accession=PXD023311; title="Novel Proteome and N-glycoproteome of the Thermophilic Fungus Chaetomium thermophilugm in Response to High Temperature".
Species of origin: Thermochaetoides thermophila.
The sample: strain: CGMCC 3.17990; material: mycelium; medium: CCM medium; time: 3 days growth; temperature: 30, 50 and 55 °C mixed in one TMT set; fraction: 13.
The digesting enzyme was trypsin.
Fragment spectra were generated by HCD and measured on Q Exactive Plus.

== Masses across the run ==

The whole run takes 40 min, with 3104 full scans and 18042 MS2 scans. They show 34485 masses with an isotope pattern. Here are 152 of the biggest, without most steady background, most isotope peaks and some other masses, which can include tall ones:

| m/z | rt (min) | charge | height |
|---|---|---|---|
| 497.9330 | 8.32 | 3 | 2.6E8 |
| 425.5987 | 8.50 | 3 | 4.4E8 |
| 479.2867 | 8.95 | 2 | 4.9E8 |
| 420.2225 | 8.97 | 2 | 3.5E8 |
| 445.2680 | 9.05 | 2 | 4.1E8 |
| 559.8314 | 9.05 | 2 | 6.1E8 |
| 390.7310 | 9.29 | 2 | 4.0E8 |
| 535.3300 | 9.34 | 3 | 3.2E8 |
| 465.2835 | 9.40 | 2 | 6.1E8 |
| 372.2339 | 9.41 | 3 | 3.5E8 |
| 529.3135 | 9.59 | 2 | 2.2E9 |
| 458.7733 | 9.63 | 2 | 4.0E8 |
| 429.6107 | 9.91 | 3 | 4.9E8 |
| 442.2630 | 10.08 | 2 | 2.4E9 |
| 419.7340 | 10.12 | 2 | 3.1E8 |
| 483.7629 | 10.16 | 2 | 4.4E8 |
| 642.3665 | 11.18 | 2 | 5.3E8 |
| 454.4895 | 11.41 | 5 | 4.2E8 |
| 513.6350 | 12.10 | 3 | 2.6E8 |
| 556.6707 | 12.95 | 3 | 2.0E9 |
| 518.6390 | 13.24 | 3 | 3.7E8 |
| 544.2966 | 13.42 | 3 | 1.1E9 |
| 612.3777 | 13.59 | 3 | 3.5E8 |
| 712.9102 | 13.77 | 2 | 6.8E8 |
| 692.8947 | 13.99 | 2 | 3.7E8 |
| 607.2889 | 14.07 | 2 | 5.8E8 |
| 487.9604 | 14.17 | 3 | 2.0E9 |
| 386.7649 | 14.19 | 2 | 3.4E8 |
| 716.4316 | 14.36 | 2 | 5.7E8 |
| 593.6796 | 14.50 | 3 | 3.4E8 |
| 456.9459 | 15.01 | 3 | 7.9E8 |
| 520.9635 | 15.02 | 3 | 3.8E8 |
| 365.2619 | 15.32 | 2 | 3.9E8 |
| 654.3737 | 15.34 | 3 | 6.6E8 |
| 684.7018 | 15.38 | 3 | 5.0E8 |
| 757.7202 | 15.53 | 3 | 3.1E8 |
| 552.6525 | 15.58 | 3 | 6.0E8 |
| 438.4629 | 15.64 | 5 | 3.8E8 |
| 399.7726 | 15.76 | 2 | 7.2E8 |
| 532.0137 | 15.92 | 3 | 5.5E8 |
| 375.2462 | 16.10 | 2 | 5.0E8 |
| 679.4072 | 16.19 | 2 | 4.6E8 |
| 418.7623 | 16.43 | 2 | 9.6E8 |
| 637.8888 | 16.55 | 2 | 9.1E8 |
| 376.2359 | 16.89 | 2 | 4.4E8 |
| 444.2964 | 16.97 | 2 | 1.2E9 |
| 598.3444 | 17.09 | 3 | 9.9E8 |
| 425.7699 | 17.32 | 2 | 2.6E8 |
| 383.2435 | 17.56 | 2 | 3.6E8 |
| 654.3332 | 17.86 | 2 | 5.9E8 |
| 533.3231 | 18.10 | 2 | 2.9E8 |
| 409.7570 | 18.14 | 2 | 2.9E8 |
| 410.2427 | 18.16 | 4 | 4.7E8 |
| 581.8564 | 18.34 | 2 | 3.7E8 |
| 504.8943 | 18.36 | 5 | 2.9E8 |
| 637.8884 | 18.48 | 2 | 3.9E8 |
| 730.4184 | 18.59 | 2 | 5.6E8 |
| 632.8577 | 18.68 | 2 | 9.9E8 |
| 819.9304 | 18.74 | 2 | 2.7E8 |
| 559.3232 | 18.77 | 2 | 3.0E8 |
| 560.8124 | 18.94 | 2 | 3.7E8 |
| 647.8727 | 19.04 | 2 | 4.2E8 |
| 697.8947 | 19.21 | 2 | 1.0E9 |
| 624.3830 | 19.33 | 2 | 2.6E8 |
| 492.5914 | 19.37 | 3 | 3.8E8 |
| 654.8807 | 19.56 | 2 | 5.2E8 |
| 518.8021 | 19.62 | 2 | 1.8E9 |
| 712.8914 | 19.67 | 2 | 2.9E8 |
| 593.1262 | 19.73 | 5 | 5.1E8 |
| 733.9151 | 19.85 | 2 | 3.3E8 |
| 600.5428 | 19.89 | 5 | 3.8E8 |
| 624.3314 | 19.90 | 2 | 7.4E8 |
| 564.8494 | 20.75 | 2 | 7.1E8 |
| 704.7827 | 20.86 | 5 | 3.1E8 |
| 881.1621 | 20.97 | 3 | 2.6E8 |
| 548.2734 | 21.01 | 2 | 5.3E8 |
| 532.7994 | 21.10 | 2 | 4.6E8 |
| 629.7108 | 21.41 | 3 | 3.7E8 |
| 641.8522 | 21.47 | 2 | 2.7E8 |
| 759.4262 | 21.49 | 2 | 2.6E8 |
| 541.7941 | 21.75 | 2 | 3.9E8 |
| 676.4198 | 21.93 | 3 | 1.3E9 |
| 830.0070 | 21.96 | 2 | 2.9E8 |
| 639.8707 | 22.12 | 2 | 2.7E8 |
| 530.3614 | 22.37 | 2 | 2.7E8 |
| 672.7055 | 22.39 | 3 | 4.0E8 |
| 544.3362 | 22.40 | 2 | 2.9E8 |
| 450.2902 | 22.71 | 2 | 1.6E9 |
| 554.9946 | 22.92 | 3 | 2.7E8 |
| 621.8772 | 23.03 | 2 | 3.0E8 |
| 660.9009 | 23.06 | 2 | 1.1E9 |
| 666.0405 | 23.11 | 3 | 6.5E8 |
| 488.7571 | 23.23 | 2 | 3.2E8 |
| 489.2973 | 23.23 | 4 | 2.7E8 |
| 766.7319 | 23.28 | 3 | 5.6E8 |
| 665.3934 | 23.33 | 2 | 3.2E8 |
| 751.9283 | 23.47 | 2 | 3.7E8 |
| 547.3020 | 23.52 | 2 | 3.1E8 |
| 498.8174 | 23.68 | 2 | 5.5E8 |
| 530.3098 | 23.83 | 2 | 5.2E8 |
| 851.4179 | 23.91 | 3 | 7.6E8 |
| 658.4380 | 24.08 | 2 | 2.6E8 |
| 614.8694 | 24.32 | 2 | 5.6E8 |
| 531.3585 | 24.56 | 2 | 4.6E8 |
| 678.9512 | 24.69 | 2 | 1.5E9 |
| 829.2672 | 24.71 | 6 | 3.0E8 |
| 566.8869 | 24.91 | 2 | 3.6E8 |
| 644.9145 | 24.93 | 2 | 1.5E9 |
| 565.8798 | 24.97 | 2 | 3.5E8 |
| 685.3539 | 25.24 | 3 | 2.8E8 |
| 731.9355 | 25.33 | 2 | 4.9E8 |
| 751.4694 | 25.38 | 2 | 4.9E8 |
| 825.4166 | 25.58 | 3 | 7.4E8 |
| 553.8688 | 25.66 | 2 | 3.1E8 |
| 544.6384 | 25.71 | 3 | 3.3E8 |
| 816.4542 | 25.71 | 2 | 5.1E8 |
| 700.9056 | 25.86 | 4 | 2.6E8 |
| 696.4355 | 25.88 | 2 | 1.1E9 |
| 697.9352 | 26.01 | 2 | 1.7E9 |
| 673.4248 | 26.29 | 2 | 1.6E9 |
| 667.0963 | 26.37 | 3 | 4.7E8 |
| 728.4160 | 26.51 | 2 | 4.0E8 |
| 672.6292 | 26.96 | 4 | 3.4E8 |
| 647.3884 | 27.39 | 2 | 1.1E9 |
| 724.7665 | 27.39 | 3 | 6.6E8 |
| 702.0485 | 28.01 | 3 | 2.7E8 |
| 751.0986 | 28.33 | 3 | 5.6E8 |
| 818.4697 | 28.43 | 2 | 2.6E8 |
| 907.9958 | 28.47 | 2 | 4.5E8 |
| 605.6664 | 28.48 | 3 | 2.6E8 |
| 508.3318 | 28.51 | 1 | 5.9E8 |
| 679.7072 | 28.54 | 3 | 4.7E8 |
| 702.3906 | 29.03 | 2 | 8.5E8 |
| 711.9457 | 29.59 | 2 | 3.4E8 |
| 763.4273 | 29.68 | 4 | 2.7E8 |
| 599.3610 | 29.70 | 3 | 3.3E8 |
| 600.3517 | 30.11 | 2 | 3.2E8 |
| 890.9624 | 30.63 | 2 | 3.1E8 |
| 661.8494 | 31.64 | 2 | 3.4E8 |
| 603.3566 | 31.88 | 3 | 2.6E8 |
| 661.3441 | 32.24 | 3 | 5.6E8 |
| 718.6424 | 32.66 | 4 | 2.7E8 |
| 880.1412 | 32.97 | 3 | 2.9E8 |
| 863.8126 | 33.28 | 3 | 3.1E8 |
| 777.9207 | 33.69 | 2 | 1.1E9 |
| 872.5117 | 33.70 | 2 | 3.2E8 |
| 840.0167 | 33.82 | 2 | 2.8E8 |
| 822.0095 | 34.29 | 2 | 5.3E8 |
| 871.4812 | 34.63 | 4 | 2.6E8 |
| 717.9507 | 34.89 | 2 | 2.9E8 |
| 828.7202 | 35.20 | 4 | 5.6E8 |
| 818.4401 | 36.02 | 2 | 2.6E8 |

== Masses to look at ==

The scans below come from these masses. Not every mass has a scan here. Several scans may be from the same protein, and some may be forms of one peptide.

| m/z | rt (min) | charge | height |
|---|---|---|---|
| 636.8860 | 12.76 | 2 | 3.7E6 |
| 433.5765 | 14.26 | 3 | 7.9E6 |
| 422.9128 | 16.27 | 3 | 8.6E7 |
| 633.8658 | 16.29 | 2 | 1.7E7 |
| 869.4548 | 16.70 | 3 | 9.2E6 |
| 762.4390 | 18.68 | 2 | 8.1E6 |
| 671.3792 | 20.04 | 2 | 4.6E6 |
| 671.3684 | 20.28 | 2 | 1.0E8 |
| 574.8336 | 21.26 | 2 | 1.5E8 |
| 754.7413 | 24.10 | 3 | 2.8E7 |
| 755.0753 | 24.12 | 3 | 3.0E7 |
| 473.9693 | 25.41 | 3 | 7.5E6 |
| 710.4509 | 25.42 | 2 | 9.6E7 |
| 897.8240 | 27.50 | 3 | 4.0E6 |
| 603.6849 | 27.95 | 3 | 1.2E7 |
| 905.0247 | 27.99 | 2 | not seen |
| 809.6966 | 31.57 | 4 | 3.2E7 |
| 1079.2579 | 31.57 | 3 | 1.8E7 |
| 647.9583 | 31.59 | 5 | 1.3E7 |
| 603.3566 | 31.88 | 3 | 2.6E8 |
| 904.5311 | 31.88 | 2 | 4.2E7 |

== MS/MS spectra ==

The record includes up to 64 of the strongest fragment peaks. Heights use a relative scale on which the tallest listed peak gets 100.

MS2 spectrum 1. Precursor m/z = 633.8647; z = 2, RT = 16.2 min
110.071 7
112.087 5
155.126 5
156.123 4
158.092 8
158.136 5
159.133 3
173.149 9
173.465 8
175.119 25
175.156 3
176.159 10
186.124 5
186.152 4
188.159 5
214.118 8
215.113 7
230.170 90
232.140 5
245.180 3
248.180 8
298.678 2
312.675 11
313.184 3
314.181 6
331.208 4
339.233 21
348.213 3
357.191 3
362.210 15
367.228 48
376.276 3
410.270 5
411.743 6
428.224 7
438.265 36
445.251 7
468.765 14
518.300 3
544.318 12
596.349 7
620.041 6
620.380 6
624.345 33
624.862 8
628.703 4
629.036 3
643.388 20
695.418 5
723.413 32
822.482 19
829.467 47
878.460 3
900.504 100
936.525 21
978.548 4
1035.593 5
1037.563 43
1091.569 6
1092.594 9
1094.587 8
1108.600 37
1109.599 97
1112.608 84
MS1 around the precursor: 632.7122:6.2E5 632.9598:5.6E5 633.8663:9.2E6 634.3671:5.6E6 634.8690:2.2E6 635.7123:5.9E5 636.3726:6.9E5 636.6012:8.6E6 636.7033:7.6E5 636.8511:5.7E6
Marked peaks:
ion	m/z
y1+ +R	175.12
y2+ +G	232.14
y3+ +V	331.21
y4+ +N	445.25
y5+ +V	544.32
y6+ +V	643.39
y7+ +W	829.47
y8+ +A	900.50
b1+ +(+229.16)-H	367.23
b2+ +A	438.27
b3+ +W	624.35
b4+ +V	723.41
b4++	362.21
b5+ +V	822.48
b5++	411.74
b6+ +N	936.53
b6++	468.77
b7+ +V	1035.59
b7++	518.30
y1-NH3+	158.09
y2-NH3+	215.11
y3-NH3+	314.18
y4-NH3+	428.22
a1+	339.23
a2+	410.27
a3+	596.35
a4+	695.42
parent-H2O++	624.86
int. VN-CO	186.12
int. VN	214.12
int. VVN	313.18
int. AWV	357.19
imm. H	110.07
imm. R-NH3	112.09
whole tag	230.17
Proposed peptide: (+229.16)-HAWVVNVGR (confidence 0.99)
Source protein: D-isomer specific 2-hydroxyacid dehydrogenase NAD-binding domain-containing protein (CTHT_0064520, G0SEP8, Chaetomium thermophilum)

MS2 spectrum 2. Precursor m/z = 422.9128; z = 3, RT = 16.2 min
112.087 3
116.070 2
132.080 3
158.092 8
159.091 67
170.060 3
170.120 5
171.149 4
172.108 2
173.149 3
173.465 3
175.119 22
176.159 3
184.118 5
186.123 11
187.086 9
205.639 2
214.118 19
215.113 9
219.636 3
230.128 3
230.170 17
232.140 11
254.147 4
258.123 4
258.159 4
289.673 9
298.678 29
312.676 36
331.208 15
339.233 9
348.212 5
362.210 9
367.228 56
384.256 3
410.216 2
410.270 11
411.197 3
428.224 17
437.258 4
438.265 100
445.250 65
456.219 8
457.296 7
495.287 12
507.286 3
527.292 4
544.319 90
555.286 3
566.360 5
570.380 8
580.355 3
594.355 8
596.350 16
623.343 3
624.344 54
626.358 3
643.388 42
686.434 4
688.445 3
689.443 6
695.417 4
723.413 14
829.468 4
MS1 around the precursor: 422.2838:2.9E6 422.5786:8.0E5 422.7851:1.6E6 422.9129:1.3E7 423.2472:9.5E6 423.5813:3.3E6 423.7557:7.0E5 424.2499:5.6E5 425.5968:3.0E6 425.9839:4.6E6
The same neutral mass as scan 1, at another charge and at about the same time. Recurring here: scan 1's b4++, y1+, y2+, y3+, y4+, y5+, y6+ and y7+.
Marked peaks:
ion	m/z
y1+ +R	175.12
y2+ +G	232.14
y3+ +V	331.21
y4+ +N	445.25
y5+ +V	544.32
y6+ +V	643.39
y7+ +W	829.47
b1+ +(+229.16)-H	367.23
b1++	184.12
b2+ +A	438.27
b2++	219.64
b3+ +W	624.34
b3++	312.68
b4+ +V	723.41
b4++	362.21
y1-NH3+	158.09
y2-NH3+	215.11
y4-NH3+	428.22
y5-NH3+	527.29
y6-NH3+	626.36
a1+	339.23
a2+	410.27
a3+	596.35
a4+	695.42
int. VN-CO	186.12
int. VN	214.12
int. AW-CO	230.13
int. AW	258.12
imm. R-NH3	112.09
imm. W	159.09
whole tag	230.17
Proposed peptide: (+229.16)-HAWVVNVGR (confidence 0.99)
Source protein: D-isomer specific 2-hydroxyacid dehydrogenase NAD-binding domain-containing protein (CTHT_0064520, G0SEP8, Chaetomium thermophilum)

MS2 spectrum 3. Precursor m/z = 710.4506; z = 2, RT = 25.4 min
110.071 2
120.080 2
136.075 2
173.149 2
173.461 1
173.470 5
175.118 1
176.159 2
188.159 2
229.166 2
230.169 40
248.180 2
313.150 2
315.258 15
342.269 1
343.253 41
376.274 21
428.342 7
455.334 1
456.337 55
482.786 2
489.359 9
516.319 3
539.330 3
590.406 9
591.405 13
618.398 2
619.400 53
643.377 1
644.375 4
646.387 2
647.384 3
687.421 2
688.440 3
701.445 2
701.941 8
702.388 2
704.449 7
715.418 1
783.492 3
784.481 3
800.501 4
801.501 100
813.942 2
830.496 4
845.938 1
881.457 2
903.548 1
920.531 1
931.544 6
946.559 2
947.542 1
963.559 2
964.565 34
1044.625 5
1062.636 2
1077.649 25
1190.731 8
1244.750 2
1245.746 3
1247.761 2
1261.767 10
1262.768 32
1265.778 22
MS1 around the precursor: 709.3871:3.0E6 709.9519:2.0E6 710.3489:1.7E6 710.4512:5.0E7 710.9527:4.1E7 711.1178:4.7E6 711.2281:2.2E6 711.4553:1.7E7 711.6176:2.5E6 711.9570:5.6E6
Marked peaks:
ion	m/z
y1+ +K(+229.16)	376.27
y2+ +L	489.36
y3+ +T	590.41
y4+ +N	704.45
y5+ +P	801.50
y6+ +Y	964.57
y6++	482.79
y7+ +L	1077.65
y7++	539.33
b1+ +(+229.16)-L	343.25
b2+ +L	456.34
b3+ +Y	619.40
b5+ +PN	830.50
b6+ +T	931.54
b7+ +L	1044.63
y4-NH3+	687.42
y5-H2O+	783.49
y5-NH3+	784.48
y6-H2O+	946.56
y6-NH3+	947.54
a1+	315.26
a2+	428.34
a3+	591.41
a6+	903.55
parent-H2O++	701.45
parent-NH3++	701.94
int. PNT	313.15
imm. Y	136.08
whole tag	230.17
Proposed peptide: (+229.16)-LLYPNTLK(+229.16) (confidence 0.99)
Source protein: D-isomer specific 2-hydroxyacid dehydrogenase NAD-binding domain-containing protein (CTHT_0064520, G0SEP8, Chaetomium thermophilum)

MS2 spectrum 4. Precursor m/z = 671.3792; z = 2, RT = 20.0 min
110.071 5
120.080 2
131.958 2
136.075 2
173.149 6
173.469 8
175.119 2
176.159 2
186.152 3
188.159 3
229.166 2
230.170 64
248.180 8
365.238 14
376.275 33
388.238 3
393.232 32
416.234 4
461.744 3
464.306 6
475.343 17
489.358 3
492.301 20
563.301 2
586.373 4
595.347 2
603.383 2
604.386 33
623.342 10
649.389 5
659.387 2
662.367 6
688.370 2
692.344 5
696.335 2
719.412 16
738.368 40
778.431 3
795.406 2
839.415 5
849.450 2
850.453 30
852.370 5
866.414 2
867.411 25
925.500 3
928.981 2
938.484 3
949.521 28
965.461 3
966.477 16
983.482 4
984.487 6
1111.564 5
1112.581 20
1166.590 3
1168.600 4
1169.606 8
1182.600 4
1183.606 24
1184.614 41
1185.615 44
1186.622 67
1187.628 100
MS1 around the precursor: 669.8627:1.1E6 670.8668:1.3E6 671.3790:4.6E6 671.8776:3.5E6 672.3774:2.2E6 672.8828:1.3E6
Marked peaks:
ion	m/z
y1+ +K(+229.16)	376.28
y2+ +V	475.34
y3+ +E	604.39
y4+ +D	719.41
y5+ +M	850.45
y6+ +V	949.52
b1+ +(+229.16)-Y	393.23
b2+ +V	492.30
b3+ +M	623.34
b4+ +D	738.37
b5+ +E	867.41
b6+ +V	966.48
y3-H2O+	586.37
a1+	365.24
a2+	464.31
a3+	595.35
a5+	839.42
a6+	938.48
parent-H2O++	662.37
imm. Y	136.08
whole tag	230.17
Proposed peptide: (+229.16)-YVMDEVK(+229.16) (confidence 0.99)
Source protein: ATP-dependent RNA helicase DBP2 (DBP2, G0SFM2, Chaetomium thermophilum)

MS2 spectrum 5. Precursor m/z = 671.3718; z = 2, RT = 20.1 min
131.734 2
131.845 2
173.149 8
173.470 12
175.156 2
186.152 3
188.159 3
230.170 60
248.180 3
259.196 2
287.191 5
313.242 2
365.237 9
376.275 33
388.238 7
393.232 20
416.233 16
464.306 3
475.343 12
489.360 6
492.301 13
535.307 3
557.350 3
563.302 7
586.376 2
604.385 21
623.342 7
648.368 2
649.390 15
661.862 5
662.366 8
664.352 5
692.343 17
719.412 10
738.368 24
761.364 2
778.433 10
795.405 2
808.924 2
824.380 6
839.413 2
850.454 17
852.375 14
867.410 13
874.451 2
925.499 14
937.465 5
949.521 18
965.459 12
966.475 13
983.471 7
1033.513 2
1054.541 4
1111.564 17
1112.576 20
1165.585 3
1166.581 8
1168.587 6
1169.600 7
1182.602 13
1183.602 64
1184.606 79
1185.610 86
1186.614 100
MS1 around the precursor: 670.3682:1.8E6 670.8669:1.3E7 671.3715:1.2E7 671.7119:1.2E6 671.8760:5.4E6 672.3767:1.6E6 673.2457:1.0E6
The same precursor as scan 4 and at about the same time. Recurring here: scan 4's b5+, b6+, y1+, y2+, y3+, y4+, y5+ and y6+.
Marked peaks:
ion	m/z
y1+ +K(+229.16)	376.28
y2+ +V	475.34
y3+ +E	604.39
y4+ +D	719.41
y5+ +M	850.45
y6+ +V	949.52
b1+ +(+229.16)-Y	393.23
b2+ +V	492.30
b3+ +M	623.34
b4+ +D	738.37
b5+ +E	867.41
b6+ +V	966.48
y3-H2O+	586.38
a1+	365.24
a2+	464.31
a5+	839.41
parent-H2O++	662.37
whole tag	230.17
Proposed peptide: (+229.16)-YVMDEVK(+229.16) (confidence 0.90)
Source protein: ATP-dependent RNA helicase DBP2 (DBP2, G0SFM2, Chaetomium thermophilum)

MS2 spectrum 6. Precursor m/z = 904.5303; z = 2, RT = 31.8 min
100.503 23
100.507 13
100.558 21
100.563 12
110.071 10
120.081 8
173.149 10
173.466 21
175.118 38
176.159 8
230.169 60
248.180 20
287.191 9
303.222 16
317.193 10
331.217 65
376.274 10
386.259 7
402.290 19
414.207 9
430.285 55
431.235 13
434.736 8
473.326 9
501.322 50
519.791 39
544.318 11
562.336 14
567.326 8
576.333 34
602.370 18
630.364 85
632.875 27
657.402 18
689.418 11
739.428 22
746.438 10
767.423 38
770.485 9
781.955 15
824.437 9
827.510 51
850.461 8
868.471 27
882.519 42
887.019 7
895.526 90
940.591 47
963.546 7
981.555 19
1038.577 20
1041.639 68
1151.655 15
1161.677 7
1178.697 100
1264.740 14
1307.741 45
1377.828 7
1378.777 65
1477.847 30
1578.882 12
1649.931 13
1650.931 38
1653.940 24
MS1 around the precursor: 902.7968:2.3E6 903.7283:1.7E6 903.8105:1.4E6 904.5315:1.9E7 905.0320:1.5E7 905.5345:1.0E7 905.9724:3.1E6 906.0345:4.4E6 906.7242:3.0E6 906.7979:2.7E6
Marked peaks:
ion	m/z
y1+ +R	175.12
y3+ +AA	317.19
y4+ +N	431.24
y5+ +L	544.32
y6+ +L	657.40
y7+ +L	770.49
y8+ +G	827.51
y9+ +L	940.59
y10+ +T	1041.64
y11+ +H	1178.70
y12+ +E	1307.74
y13+ +A	1378.78
y14+ +V	1477.85
y14++	739.43
b1+ +(+229.16)-T	331.22
b2+ +V	430.29
b3+ +A	501.32
b4+ +E	630.36
b5+ +H	767.42
b6+ +T	868.47
b7+ +L	981.56
b8+ +G	1038.58
b8++	519.79
b9+ +L	1151.66
b9++	576.33
b10+ +L	1264.74
b10++	632.88
b11+ +L	1377.83
b11++	689.42
b12++ +N	746.44
b13++ +A	781.96
y4-NH3+	414.21
y11-NH3+	1161.68
b6-H2O+	850.46
b7-H2O+	963.55
b9-H2O++	567.33
a1+	303.22
a2+	402.29
a3+	473.33
a4+	602.37
parent-H2O++	895.53
imm. H	110.07
whole tag	230.17
Proposed peptide: (+229.16)-TVAEHTLGLLLNAAR (confidence 0.99)
Source protein: D-isomer specific 2-hydroxyacid dehydrogenase NAD-binding domain-containing protein (CTHT_0064520, G0SEP8, Chaetomium thermophilum)

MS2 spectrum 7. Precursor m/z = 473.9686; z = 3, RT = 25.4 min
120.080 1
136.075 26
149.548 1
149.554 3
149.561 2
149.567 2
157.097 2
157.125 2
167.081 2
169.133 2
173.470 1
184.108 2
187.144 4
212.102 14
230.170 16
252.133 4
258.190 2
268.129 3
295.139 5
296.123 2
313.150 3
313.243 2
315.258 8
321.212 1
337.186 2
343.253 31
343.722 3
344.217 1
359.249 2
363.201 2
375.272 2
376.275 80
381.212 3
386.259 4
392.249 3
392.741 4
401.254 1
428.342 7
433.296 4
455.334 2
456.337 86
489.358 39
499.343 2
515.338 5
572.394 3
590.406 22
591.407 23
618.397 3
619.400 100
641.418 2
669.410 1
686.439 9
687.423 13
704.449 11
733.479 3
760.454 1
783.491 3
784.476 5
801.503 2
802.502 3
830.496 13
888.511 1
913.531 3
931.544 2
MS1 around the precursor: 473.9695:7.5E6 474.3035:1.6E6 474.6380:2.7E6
Same neutral mass as scan 3, in a different charge state and at about the same time. The peaks in common include that scan's b3+, b5+, b6+, y1+, y2+, y3+, y4+ and y5+.
Marked peaks:
ion	m/z
y1+ +K(+229.16)	376.28
y2+ +L	489.36
y3+ +T	590.41
y4+ +N	704.45
y5+ +P	801.50
y5++	401.25
b1+ +(+229.16)-L	343.25
b2+ +L	456.34
b3+ +Y	619.40
b5+ +PN	830.50
b6+ +T	931.54
y1-NH3+	359.25
y3-H2O+	572.39
y4-H2O+	686.44
y4-NH3+	687.42
y4-H2O++	343.72
y4-NH3++	344.22
y5-H2O+	783.49
y5-NH3+	784.48
y5-H2O++	392.25
y5-NH3++	392.74
b6-H2O+	913.53
a1+	315.26
a2+	428.34
a3+	591.41
a5+	802.50
int. PN-CO	184.11
int. PN	212.10
int. PNT-H2O	295.14
int. PNT	313.15
imm. Y	136.08
whole tag	230.17
Proposed peptide: (+229.16)-LLYPNTLK(+229.16) (confidence 0.99)
Source protein: D-isomer specific 2-hydroxyacid dehydrogenase NAD-binding domain-containing protein (CTHT_0064520, G0SEP8, Chaetomium thermophilum)

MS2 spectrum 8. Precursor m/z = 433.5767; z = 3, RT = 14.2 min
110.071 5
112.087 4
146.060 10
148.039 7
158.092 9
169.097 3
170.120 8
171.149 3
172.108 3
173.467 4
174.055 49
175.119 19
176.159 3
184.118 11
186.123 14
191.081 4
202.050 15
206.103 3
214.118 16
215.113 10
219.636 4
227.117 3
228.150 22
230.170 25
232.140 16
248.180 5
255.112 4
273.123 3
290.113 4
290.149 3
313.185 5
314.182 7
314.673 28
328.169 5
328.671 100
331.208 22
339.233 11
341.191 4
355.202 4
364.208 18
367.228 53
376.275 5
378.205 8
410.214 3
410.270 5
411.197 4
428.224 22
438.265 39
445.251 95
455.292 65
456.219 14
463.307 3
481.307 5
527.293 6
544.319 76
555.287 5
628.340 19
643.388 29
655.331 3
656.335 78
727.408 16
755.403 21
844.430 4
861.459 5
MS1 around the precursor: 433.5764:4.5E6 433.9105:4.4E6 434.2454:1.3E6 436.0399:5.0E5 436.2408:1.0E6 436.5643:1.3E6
Against scan 2, the neutral mass is about 31.99 Da heavier. The peaks in common include that scan's b2+, b2++, y1+, y2+, y3+, y4+, y5+ and y6+. Moved by the same mass, divided by the ion's charge: that scan's b3+ to 656.34, b3++ to 328.67, b4+ to 755.40, b4++ to 378.21, y7+ to 861.46.
Marked peaks:
ion	m/z
y1+ +R	175.12
y2+ +G	232.14
y3+ +V	331.21
y4+ +N	445.25
y5+ +V	544.32
y6+ +V	643.39
y7+ +W(+31.99)	861.46
b1+ +(+229.16)-H	367.23
b1++	184.12
b2+ +A	438.27
b2++	219.64
b3+ +W(+31.99)	656.34
b3++	328.67
b4+ +V	755.40
b4++	378.21
y1-NH3+	158.09
y2-NH3+	215.11
y3-NH3+	314.18
y4-NH3+	428.22
y5-NH3+	527.29
y7-NH3+	844.43
a1+	339.23
a2+	410.27
a3+	628.34
a4+	727.41
int. VN-CO	186.12
int. VN	214.12
int. AW(+31.99)	290.11
int. VVN	313.19
imm. H	110.07
imm. R-NH3	112.09
whole tag	230.17
Proposed peptide: (+229.16)-HAW(+31.99)VVNVGR (confidence 0.90)
Source protein: D-isomer specific 2-hydroxyacid dehydrogenase NAD-binding domain-containing protein (CTHT_0064520, G0SEP8, Chaetomium thermophilum)

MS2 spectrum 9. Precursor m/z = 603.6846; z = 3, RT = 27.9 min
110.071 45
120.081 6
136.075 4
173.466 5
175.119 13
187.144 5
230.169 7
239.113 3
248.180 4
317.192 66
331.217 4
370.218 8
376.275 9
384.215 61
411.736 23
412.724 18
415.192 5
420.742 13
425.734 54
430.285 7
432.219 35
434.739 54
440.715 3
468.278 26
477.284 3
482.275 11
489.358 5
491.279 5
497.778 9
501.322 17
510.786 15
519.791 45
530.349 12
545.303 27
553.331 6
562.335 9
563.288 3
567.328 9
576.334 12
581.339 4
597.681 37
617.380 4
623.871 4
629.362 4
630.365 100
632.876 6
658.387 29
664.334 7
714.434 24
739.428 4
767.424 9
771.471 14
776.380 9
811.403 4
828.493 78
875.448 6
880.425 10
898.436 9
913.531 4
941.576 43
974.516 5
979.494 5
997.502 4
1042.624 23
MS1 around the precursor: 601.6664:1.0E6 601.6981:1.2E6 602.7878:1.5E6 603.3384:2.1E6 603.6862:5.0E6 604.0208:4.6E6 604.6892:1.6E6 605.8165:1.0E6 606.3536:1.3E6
Against scan 6, the neutral mass is about 0.99 Da heavier. The peaks in common include that scan's b3+, b4+, b5+, b8++, b9++, b10++, y1+ and y3+. Moved by the same mass: that scan's y4+ to 432.22, y5+ to 545.30, y6+ to 658.39, y7+ to 771.47, y8+ to 828.49.
Marked peaks:
ion	m/z
y1+ +R	175.12
y3+ +AA	317.19
y4+ +N(+0.98)	432.22
y5+ +L	545.30
y6+ +L	658.39
y7+ +L	771.47
y8+ +G	828.49
y9+ +L	941.58
y10+ +T	1042.62
b1+ +(+229.16)-T	331.22
b2+ +V	430.29
b3+ +A	501.32
b4+ +E	630.37
b5+ +H	767.42
b5++	384.22
b6++ +T	434.74
b7++ +L	491.28
b8++ +G	519.79
b9++ +L	576.33
b10++ +L	632.88
y4-NH3+	415.19
y11-H2O++	581.34
b6-H2O++	425.73
b7-H2O++	482.28
b8-H2O++	510.79
b9-H2O++	567.33
b10-H2O++	623.87
a5+	739.43
parent-H2O+++	597.68
int. HT	239.11
imm. H	110.07
whole tag	230.17
Proposed peptide: (+229.16)-TVAEHTLGLLLN(+0.98)AAR (confidence 0.99)
Source protein: D-isomer specific 2-hydroxyacid dehydrogenase NAD-binding domain-containing protein (CTHT_0064520, G0SEP8, Chaetomium thermophilum)

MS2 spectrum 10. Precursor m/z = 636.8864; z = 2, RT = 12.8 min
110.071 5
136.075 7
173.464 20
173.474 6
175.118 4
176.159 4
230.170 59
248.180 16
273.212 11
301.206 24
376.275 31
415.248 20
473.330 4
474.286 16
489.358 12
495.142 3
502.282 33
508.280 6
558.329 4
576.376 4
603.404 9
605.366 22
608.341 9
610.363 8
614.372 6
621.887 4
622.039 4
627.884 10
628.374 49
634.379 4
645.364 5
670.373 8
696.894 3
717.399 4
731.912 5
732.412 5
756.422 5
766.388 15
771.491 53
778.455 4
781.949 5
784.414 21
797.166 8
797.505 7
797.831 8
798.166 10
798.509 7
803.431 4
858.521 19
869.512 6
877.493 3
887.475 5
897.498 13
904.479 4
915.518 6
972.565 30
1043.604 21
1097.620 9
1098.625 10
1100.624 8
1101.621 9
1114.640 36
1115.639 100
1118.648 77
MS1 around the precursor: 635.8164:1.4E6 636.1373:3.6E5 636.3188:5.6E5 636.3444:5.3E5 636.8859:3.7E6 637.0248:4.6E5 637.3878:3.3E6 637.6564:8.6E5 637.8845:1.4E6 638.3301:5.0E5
Marked peaks:
ion	m/z
y1+ +K(+229.16)	376.28
y2+ +L	489.36
y3+ +N	603.40
y5+ +PA	771.49
y6+ +S	858.52
y7+ +N	972.57
b1+ +(+229.16)-A	301.21
b2+ +N	415.25
b3+ +S	502.28
b5+ +PA	670.37
b6+ +N	784.41
b7+ +L	897.50
a1+	273.21
a3+	474.29
a6+	756.42
parent-H2O++	627.88
parent-NH3++	628.37
whole tag	230.17
Proposed peptide: (+229.16)-ANSPANLK(+229.16) (confidence 0.98)
Source protein: D-isomer specific 2-hydroxyacid dehydrogenase NAD-binding domain-containing protein (CTHT_0064520, G0SEP8, Chaetomium thermophilum)

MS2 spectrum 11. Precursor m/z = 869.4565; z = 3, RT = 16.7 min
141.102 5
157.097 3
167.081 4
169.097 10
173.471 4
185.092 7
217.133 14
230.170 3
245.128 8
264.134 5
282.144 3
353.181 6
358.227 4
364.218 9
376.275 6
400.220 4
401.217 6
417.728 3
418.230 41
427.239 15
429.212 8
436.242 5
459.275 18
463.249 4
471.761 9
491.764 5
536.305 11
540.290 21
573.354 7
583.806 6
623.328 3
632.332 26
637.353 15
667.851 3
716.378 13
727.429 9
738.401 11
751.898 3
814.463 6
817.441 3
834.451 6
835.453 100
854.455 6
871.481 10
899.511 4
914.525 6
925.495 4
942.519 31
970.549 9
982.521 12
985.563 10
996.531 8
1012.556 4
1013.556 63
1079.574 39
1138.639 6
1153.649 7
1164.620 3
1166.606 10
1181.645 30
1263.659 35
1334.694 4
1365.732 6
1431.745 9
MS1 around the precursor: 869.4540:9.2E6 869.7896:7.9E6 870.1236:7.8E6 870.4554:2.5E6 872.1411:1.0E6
Marked peaks:
ion	m/z
y13+	1263.66
y13++	632.33
y14+ +A	1334.69
y14++	667.85
b7+	834.45
b7++	417.73
y13-H2O++	623.33
b10-H2O+	1166.61
b10-H2O++	583.81
whole tag	230.17
b7++ isotope	418.23
b7+ isotope	835.45
Proposed peptide: (+229.16)-GGGGYRGGHRSAAHSGANAVPVANR as its M+1 isotope (confidence 0.25); alternatively something unlisted (confidence 0.75)
Source protein: ATP-dependent RNA helicase DBP2 (DBP2, G0SFM2, Chaetomium thermophilum), if the peptide is right

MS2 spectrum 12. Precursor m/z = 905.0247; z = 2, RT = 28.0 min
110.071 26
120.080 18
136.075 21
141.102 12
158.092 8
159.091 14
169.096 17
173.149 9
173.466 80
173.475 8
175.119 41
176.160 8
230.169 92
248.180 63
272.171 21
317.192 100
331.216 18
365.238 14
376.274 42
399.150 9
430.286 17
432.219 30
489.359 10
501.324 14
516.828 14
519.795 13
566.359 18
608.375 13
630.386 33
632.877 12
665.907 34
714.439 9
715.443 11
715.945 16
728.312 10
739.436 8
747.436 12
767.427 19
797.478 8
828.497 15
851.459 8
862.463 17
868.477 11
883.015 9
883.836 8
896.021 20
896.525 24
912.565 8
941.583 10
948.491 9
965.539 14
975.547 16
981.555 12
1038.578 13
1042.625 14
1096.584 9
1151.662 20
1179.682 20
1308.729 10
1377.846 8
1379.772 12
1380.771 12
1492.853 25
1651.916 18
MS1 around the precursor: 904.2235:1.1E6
Same neutral mass as scan 9, at another charge and at about the same time. The peaks in common include scan 9's b8++, b10++, y1+, y3+, y4+, y8+, y9+ and y10+.
Marked peaks:
ion	m/z
y1+ +R	175.12
y3+ +AA	317.19
y4+ +N(+0.98)	432.22
y8+	828.50
y9+ +L	941.58
y10+ +T	1042.63
y11+ +H	1179.68
y12+ +E	1308.73
y13+ +A	1379.77
b1+ +(+229.16)-T	331.22
b2+ +V	430.29
b3+ +A	501.32
b5+ +EH	767.43
b6+ +T	868.48
b7+ +L	981.56
b8+ +G	1038.58
b8++	519.80
b9+ +L	1151.66
b10++ +L	632.88
b11+ +L	1377.85
b12+ +N(+0.98)	1492.85
y1-NH3+	158.09
parent-H2O++	896.02
parent-NH3++	896.53
imm. H	110.07
whole tag	230.17
y13+ isotope	1380.77
Proposed peptide: (+229.16)-TVAEHTLGLLLN(+0.98)AAR (confidence 0.99)
Source protein: D-isomer specific 2-hydroxyacid dehydrogenase NAD-binding domain-containing protein (CTHT_0064520, G0SEP8, Chaetomium thermophilum)

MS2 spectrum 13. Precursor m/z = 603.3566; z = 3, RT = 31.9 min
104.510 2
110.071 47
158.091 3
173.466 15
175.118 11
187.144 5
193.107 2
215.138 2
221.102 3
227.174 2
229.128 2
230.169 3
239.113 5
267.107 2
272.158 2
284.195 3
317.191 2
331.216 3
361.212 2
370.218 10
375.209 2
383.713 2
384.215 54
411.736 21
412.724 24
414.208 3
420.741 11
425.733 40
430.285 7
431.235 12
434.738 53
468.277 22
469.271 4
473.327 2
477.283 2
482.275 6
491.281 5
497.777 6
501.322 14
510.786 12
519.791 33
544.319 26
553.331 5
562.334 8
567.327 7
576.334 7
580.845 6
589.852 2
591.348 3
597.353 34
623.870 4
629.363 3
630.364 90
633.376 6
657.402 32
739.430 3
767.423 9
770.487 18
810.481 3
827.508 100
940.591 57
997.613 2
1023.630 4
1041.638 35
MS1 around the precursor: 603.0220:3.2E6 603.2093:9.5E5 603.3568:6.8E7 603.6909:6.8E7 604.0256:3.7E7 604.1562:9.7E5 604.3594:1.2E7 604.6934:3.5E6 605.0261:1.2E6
The same neutral mass as scan 6, in a different charge state and at about the same time. Recurring here: scan 6's y4+, y5+, y6+, y7+, y8+, y9+, y10+ and y14++.
Marked peaks:
ion	m/z
y1+ +R	175.12
y3+ +AA	317.19
y4+ +N	431.24
y5+ +L	544.32
y6+ +L	657.40
y7+ +L	770.49
y8+ +G	827.51
y9+ +L	940.59
y10+ +T	1041.64
y11++ +H	589.85
y14++ +VAE	739.43
b1+ +(+229.16)-T	331.22
b2+ +V	430.29
b3+ +A	501.32
b4+ +E	630.36
b5+ +H	767.42
b5++	384.22
b6++ +T	434.74
b7++ +L	491.28
b8++ +G	519.79
b9++ +L	576.33
y1-NH3+	158.09
y2-NH3+	229.13
y4-NH3+	414.21
y8-NH3+	810.48
y10-H2O+	1023.63
y11-H2O++	580.85
b5-H2O++	375.21
b6-H2O++	425.73
b7-H2O++	482.28
b8-H2O++	510.79
b9-H2O++	567.33
b10-H2O++	623.87
a3+	473.33
parent-H2O+++	597.35
int. TL-CO	187.14
int. TL	215.14
int. HT-H2O	221.10
int. LL	227.17
int. HT	239.11
int. EH	267.11
int. TLG	272.16
int. LGL	284.20
imm. H	110.07
whole tag	230.17
Proposed peptide: (+229.16)-TVAEHTLGLLLNAAR (confidence 0.99)
Source protein: D-isomer specific 2-hydroxyacid dehydrogenase NAD-binding domain-containing protein (CTHT_0064520, G0SEP8, Chaetomium thermophilum)

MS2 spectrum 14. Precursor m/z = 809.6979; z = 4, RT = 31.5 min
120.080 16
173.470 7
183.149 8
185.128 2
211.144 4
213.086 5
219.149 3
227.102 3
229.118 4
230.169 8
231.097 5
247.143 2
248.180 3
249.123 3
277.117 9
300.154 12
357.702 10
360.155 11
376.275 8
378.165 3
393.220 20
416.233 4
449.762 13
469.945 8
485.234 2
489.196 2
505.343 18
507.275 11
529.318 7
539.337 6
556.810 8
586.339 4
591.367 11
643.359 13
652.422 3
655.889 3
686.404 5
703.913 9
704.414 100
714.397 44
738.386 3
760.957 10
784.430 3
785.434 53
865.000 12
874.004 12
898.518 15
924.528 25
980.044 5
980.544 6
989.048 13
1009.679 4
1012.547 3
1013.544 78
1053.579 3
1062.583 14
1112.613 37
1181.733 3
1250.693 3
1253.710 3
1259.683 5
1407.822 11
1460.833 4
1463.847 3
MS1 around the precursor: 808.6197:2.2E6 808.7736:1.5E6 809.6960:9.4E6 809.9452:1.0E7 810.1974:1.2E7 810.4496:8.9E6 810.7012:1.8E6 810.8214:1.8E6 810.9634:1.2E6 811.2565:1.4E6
Marked peaks:
ion	m/z
y1+ +K(+229.16)	376.28
y2+ +Y	539.34
y3+ +L	652.42
y4+ +K(+229.16)	1009.68
y4++	505.34
y6+ +GD	1181.73
y6++	591.37
y7++ +E	655.89
y8+ +P	1407.82
y8++	704.41
y8+++	469.95
y9++ +L	760.96
y11++ +EP	874.00
y12++ +T	924.53
y13++ +E	989.05
y14++ +F	1062.58
b2+ +(+229.16)-GE	416.23
b3+ +I	529.32
b4+ +G	586.34
b5+ +G	643.36
b6+ +A	714.40
b7+ +A	785.43
b8+ +L	898.52
b9+ +D	1013.54
b10+ +V	1112.61
b11+ +F	1259.68
y11-H2O++	865.00
y13-H2O++	980.04
y13-NH3++	980.54
y14-H2O++	1053.58
a6+	686.40
int. PL-CO	183.15
int. AL	185.13
int. PL	211.14
int. ET-H2O	213.09
int. VF-CO	219.15
int. EP	227.10
int. LD	229.12
int. ET	231.10
int. VF	247.14
int. FE-CO	249.12
int. FE	277.12
int. EIG	300.15
int. FET-H2O	360.16
int. FET	378.17
imm. F	120.08
whole tag	230.17
Proposed peptide: (+229.16)-GEIGGAALDVFETEPLPEGDK(+229.16)LYK(+229.16) (confidence 0.99)
Source protein: D-isomer specific 2-hydroxyacid dehydrogenase NAD-binding domain-containing protein (CTHT_0064520, G0SEP8, Chaetomium thermophilum)

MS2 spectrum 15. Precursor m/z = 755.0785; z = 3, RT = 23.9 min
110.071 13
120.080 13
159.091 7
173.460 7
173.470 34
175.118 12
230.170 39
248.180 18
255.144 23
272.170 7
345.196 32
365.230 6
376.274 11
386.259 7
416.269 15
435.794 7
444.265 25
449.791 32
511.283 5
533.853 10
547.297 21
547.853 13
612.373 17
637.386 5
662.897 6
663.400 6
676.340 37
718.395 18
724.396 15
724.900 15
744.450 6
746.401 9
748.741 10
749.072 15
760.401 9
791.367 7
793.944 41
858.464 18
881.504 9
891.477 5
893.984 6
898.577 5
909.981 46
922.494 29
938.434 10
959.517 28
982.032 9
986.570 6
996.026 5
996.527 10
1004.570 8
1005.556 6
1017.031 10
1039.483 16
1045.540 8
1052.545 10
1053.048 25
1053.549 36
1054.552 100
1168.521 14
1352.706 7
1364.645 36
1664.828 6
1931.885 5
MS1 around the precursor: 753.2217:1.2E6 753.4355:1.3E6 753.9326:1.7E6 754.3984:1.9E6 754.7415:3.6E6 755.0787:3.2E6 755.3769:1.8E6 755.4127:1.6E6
Marked peaks:
ion	m/z
y1+ +R	175.12
y2+ +P	272.17
y5+ +AGF	547.30
y6+ +E	676.34
y7+ +D	791.37
y8+ +F	938.43
y9+ +T	1039.48
y10+ +E	1168.52
y12+ +PV	1364.65
y14++ +PK(+229.16)	909.98
y15++ +V	959.52
b1+ +(+229.16)-D	345.20
b2+ +V	444.27
b4+ +PK(+229.16)	898.58
b4++	449.79
b6++ +PV	547.85
b7++ +E	612.37
b8++ +T	662.90
b10++ +FD	793.94
b11++ +E	858.46
b12++ +A	893.98
b13++ +G	922.49
b14++ +F	996.03
y2-NH3+	255.14
a2+	416.27
parent-H2O+++	748.74
parent-NH3+++	749.07
imm. F	120.08
whole tag	230.17
b8++ isotope	663.40
b14++ isotope	996.53
Proposed peptide: (+229.16)-DVPK(+229.16)PVETFDEAGFPR as its M+1 isotope (confidence 0.99)
Source protein: ATP-dependent RNA helicase DBP2 (DBP2, G0SFM2, Chaetomium thermophilum)

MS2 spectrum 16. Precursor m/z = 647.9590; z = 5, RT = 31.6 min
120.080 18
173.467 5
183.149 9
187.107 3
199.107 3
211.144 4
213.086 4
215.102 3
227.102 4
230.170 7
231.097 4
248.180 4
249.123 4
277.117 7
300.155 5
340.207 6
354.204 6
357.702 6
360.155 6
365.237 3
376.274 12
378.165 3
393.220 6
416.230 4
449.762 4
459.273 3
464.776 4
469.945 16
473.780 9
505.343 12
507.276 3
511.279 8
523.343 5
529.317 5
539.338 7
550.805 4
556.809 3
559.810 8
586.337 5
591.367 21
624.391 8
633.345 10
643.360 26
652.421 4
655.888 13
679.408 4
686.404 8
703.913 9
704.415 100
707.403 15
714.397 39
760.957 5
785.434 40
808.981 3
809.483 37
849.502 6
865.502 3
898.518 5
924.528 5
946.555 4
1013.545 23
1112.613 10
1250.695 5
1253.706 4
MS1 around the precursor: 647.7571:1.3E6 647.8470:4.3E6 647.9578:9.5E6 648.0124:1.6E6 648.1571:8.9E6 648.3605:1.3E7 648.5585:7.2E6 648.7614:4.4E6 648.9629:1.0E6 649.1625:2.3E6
The same neutral mass as scan 14, in a different charge state and at about the same time. Recurring here: that scan's y3+, y4++, y6++, y7++, y8++, y8+++, y9++ and y12++.
Marked peaks:
ion	m/z
y1+ +K(+229.16)	376.27
y2+ +Y	539.34
y3+ +L	652.42
y4++ +K(+229.16)	505.34
y6++ +GD	591.37
y7++ +E	655.89
y8++ +P	704.42
y8+++	469.95
y9++ +L	760.96
y10++ +P	809.48
y12++ +TE	924.53
b2+ +(+229.16)-GE	416.23
b3+ +I	529.32
b4+ +G	586.34
b5+ +G	643.36
b6+ +A	714.40
b7+ +A	785.43
b8+ +L	898.52
b9+ +D	1013.55
b10+ +V	1112.61
a6+	686.40
int. PL-CO	183.15
int. DV-CO	187.11
int. EP-CO	199.11
int. PL	211.14
int. ET-H2O	213.09
int. DV	215.10
int. EP	227.10
int. ET	231.10
int. FE-CO	249.12
int. FE	277.12
int. EIG	300.16
int. FET-H2O	360.16
int. FET	378.17
imm. F	120.08
whole tag	230.17
Proposed peptide: (+229.16)-GEIGGAALDVFETEPLPEGDK(+229.16)LYK(+229.16) (confidence 0.99)
Source protein: D-isomer specific 2-hydroxyacid dehydrogenase NAD-binding domain-containing protein (CTHT_0064520, G0SEP8, Chaetomium thermophilum)

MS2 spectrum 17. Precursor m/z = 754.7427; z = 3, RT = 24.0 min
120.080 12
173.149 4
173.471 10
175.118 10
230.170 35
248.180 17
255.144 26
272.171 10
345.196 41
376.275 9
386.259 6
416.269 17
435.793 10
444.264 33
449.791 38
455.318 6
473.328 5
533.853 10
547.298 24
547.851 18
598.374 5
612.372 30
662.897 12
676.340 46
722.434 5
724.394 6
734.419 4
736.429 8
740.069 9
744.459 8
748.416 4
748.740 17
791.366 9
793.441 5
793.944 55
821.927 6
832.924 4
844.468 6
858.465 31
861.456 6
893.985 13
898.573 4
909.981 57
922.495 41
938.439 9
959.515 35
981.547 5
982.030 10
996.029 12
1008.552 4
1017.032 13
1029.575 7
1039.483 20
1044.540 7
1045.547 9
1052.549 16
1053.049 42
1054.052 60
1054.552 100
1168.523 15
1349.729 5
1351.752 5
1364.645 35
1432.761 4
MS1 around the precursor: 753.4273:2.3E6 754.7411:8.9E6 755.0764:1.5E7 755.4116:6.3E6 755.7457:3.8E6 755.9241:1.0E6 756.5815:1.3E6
Marked peaks:
ion	m/z
y1+ +R	175.12
y2+ +P	272.17
y5+ +AGF	547.30
y6+ +E	676.34
y7+ +D	791.37
y8+ +F	938.44
y9+ +T	1039.48
y10+ +E	1168.52
y12+ +PV	1364.65
y13++ +K(+229.16)	861.46
y14++ +P	909.98
y15++ +V	959.52
b1+ +(+229.16)-D	345.20
b2+ +V	444.26
b4+ +PK(+229.16)	898.57
b4++	449.79
b6++ +PV	547.85
b7++ +E	612.37
b8++ +T	662.90
b9++ +F	736.43
b10++ +D	793.94
b11++ +E	858.47
b12++ +A	893.99
b13++ +G	922.50
b14++ +F	996.03
y2-NH3+	255.14
a2+	416.27
parent-H2O+++	748.74
int. PK(+229.16)	455.32
imm. F	120.08
whole tag	230.17
Proposed peptide: (+229.16)-DVPK(+229.16)PVETFDEAGFPR (confidence 0.99)
Source protein: ATP-dependent RNA helicase DBP2 (DBP2, G0SFM2, Chaetomium thermophilum)

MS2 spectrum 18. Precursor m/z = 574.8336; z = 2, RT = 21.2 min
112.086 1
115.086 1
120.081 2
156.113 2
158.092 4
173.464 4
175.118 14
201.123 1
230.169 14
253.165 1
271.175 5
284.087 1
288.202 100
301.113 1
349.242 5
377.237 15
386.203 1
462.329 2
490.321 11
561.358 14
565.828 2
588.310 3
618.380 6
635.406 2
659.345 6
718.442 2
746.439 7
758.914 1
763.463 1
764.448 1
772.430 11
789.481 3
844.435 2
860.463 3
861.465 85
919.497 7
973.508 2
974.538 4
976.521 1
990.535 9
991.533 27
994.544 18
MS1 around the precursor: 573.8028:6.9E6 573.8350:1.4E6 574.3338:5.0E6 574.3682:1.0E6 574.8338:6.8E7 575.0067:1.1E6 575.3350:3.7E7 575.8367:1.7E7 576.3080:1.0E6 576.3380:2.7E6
Marked peaks:
ion	m/z
y1+ +R	175.12
y2+ +L	288.20
y5+ +GQD	588.31
y6+ +A	659.35
y7+ +L	772.43
b1+ +(+229.16)-F	377.24
b2+ +L	490.32
b3+ +A	561.36
b4+ +G	618.38
b5+ +Q	746.44
b6+ +D	861.47
y1-NH3+	158.09
y2-NH3+	271.18
y3-NH3+	386.20
b6-NH3+	844.44
a1+	349.24
a2+	462.33
a5+	718.44
parent-H2O++	565.83
int. GQD	301.11
imm. R-NH3	112.09
imm. F	120.08
whole tag	230.17
Proposed peptide: (+229.16)-FLAGQDLR (confidence 0.99)
Source protein: D-isomer specific 2-hydroxyacid dehydrogenase NAD-binding domain-containing protein (CTHT_0064520, G0SEP8, Chaetomium thermophilum)

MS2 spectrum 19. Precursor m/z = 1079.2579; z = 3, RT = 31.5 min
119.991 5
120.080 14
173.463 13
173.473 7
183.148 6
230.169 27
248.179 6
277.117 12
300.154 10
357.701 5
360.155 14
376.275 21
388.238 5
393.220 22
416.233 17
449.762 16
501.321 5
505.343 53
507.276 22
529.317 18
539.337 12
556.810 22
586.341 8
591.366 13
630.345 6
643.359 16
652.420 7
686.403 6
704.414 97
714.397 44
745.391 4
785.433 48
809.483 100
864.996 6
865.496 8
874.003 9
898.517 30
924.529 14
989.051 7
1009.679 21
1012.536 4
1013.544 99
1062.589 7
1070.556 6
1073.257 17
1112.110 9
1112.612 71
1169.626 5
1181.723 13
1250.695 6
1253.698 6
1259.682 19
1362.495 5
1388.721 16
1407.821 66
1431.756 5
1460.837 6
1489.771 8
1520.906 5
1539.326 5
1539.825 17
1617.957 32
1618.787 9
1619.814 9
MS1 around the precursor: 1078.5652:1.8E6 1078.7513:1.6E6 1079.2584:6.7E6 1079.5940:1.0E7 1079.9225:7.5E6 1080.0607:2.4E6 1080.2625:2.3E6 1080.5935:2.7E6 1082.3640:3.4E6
Same neutral mass as scan 16, in a different charge state and at about the same time. Shared peaks include scan 16's y1+, y2+, y3+, y4++, y6++, y8++, y10++ and y12++.
Marked peaks:
ion	m/z
y1+ +K(+229.16)	376.28
y2+ +Y	539.34
y3+ +L	652.42
y4+ +K(+229.16)	1009.68
y4++	505.34
y6+ +GD	1181.72
y6++	591.37
y8+ +PE	1407.82
y8++	704.41
y9+ +L	1520.91
y10+ +P	1617.96
y10++	809.48
y11++ +E	874.00
y12++ +T	924.53
y13++ +E	989.05
y14++ +F	1062.59
y15++ +V	1112.11
y16++ +D	1169.63
b2+ +(+229.16)-GE	416.23
b3+ +I	529.32
b4+ +G	586.34
b5+ +G	643.36
b6+ +A	714.40
b7+ +A	785.43
b8+ +L	898.52
b9+ +D	1013.54
b10+ +V	1112.61
b11+ +F	1259.68
b12+ +E	1388.72
b13+ +T	1489.77
y11-H2O++	865.00
y11-NH3++	865.50
a2+	388.24
a3+	501.32
a6+	686.40
parent-H2O+++	1073.26
int. FE	277.12
int. EIG	300.15
imm. F	120.08
whole tag	230.17
Proposed peptide: (+229.16)-GEIGGAALDVFETEPLPEGDK(+229.16)LYK(+229.16) (confidence 0.99)
Source protein: D-isomer specific 2-hydroxyacid dehydrogenase NAD-binding domain-containing protein (CTHT_0064520, G0SEP8, Chaetomium thermophilum)

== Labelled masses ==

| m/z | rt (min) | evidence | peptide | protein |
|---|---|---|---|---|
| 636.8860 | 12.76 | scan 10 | (+229.16)-ANSPANLK(+229.16) | D-isomer specific 2-hydroxyacid dehydrogenase NAD-binding domain-containing protein (G0SEP8) |
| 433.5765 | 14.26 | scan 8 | (+229.16)-HAW(+31.99)VVNVGR | D-isomer specific 2-hydroxyacid dehydrogenase NAD-binding domain-containing protein (G0SEP8) |
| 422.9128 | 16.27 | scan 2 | (+229.16)-HAWVVNVGR | D-isomer specific 2-hydroxyacid dehydrogenase NAD-binding domain-containing protein (G0SEP8) |
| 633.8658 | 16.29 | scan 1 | (+229.16)-HAWVVNVGR | D-isomer specific 2-hydroxyacid dehydrogenase NAD-binding domain-containing protein (G0SEP8) |
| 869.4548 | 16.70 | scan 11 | (+229.16)-GGGGYRGGHRSAAHSGANAVPVANR as its M+1 isotope (only a guess) | DBP2, if the peptide is right |
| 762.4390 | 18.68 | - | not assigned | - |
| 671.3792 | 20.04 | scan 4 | (+229.16)-YVMDEVK(+229.16) | DBP2 |
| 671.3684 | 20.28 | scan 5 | (+229.16)-YVMDEVK(+229.16) | DBP2 |
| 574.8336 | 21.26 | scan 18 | (+229.16)-FLAGQDLR | D-isomer specific 2-hydroxyacid dehydrogenase NAD-binding domain-containing protein (G0SEP8) |
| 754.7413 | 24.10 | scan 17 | (+229.16)-DVPK(+229.16)PVETFDEAGFPR | DBP2 |
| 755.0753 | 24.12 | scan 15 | (+229.16)-DVPK(+229.16)PVETFDEAGFPR as its M+1 isotope | DBP2 |
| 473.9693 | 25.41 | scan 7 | (+229.16)-LLYPNTLK(+229.16) | D-isomer specific 2-hydroxyacid dehydrogenase NAD-binding domain-containing protein (G0SEP8) |
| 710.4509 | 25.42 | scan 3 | (+229.16)-LLYPNTLK(+229.16) | D-isomer specific 2-hydroxyacid dehydrogenase NAD-binding domain-containing protein (G0SEP8) |
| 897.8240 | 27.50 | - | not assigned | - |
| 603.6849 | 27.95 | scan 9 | (+229.16)-TVAEHTLGLLLN(+0.98)AAR | D-isomer specific 2-hydroxyacid dehydrogenase NAD-binding domain-containing protein (G0SEP8) |
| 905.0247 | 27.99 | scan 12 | (+229.16)-TVAEHTLGLLLN(+0.98)AAR | D-isomer specific 2-hydroxyacid dehydrogenase NAD-binding domain-containing protein (G0SEP8) |
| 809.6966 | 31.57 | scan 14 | (+229.16)-GEIGGAALDVFETEPLPEGDK(+229.16)LYK(+229.16) | D-isomer specific 2-hydroxyacid dehydrogenase NAD-binding domain-containing protein (G0SEP8) |
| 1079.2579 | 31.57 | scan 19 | (+229.16)-GEIGGAALDVFETEPLPEGDK(+229.16)LYK(+229.16) | D-isomer specific 2-hydroxyacid dehydrogenase NAD-binding domain-containing protein (G0SEP8) |
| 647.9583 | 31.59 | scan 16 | (+229.16)-GEIGGAALDVFETEPLPEGDK(+229.16)LYK(+229.16) | D-isomer specific 2-hydroxyacid dehydrogenase NAD-binding domain-containing protein (G0SEP8) |
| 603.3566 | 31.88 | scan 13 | (+229.16)-TVAEHTLGLLLNAAR | D-isomer specific 2-hydroxyacid dehydrogenase NAD-binding domain-containing protein (G0SEP8) |
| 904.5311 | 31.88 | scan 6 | (+229.16)-TVAEHTLGLLLNAAR | D-isomer specific 2-hydroxyacid dehydrogenase NAD-binding domain-containing protein (G0SEP8) |

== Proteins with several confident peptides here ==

- Scans 1, 2, 3, 6, 7, 8, 9, 10, 12, 13, 14, 16, 18 and 19: 6 peptides of D-isomer specific 2-hydroxyacid dehydrogenase NAD-binding domain-containing protein (CTHT_0064520, G0SEP8, Chaetomium thermophilum). These scans cover residues 3-10, 48-55, 99-113, 230-238, 254-277 and 306-313 of its 316 residues.
- Scans 4, 5, 15 and 17: 2 peptides of ATP-dependent RNA helicase DBP2 (DBP2, G0SFM2, Chaetomium thermophilum). These scans cover residues 123-145 of its 556 residues. Scan 11 may belong here too.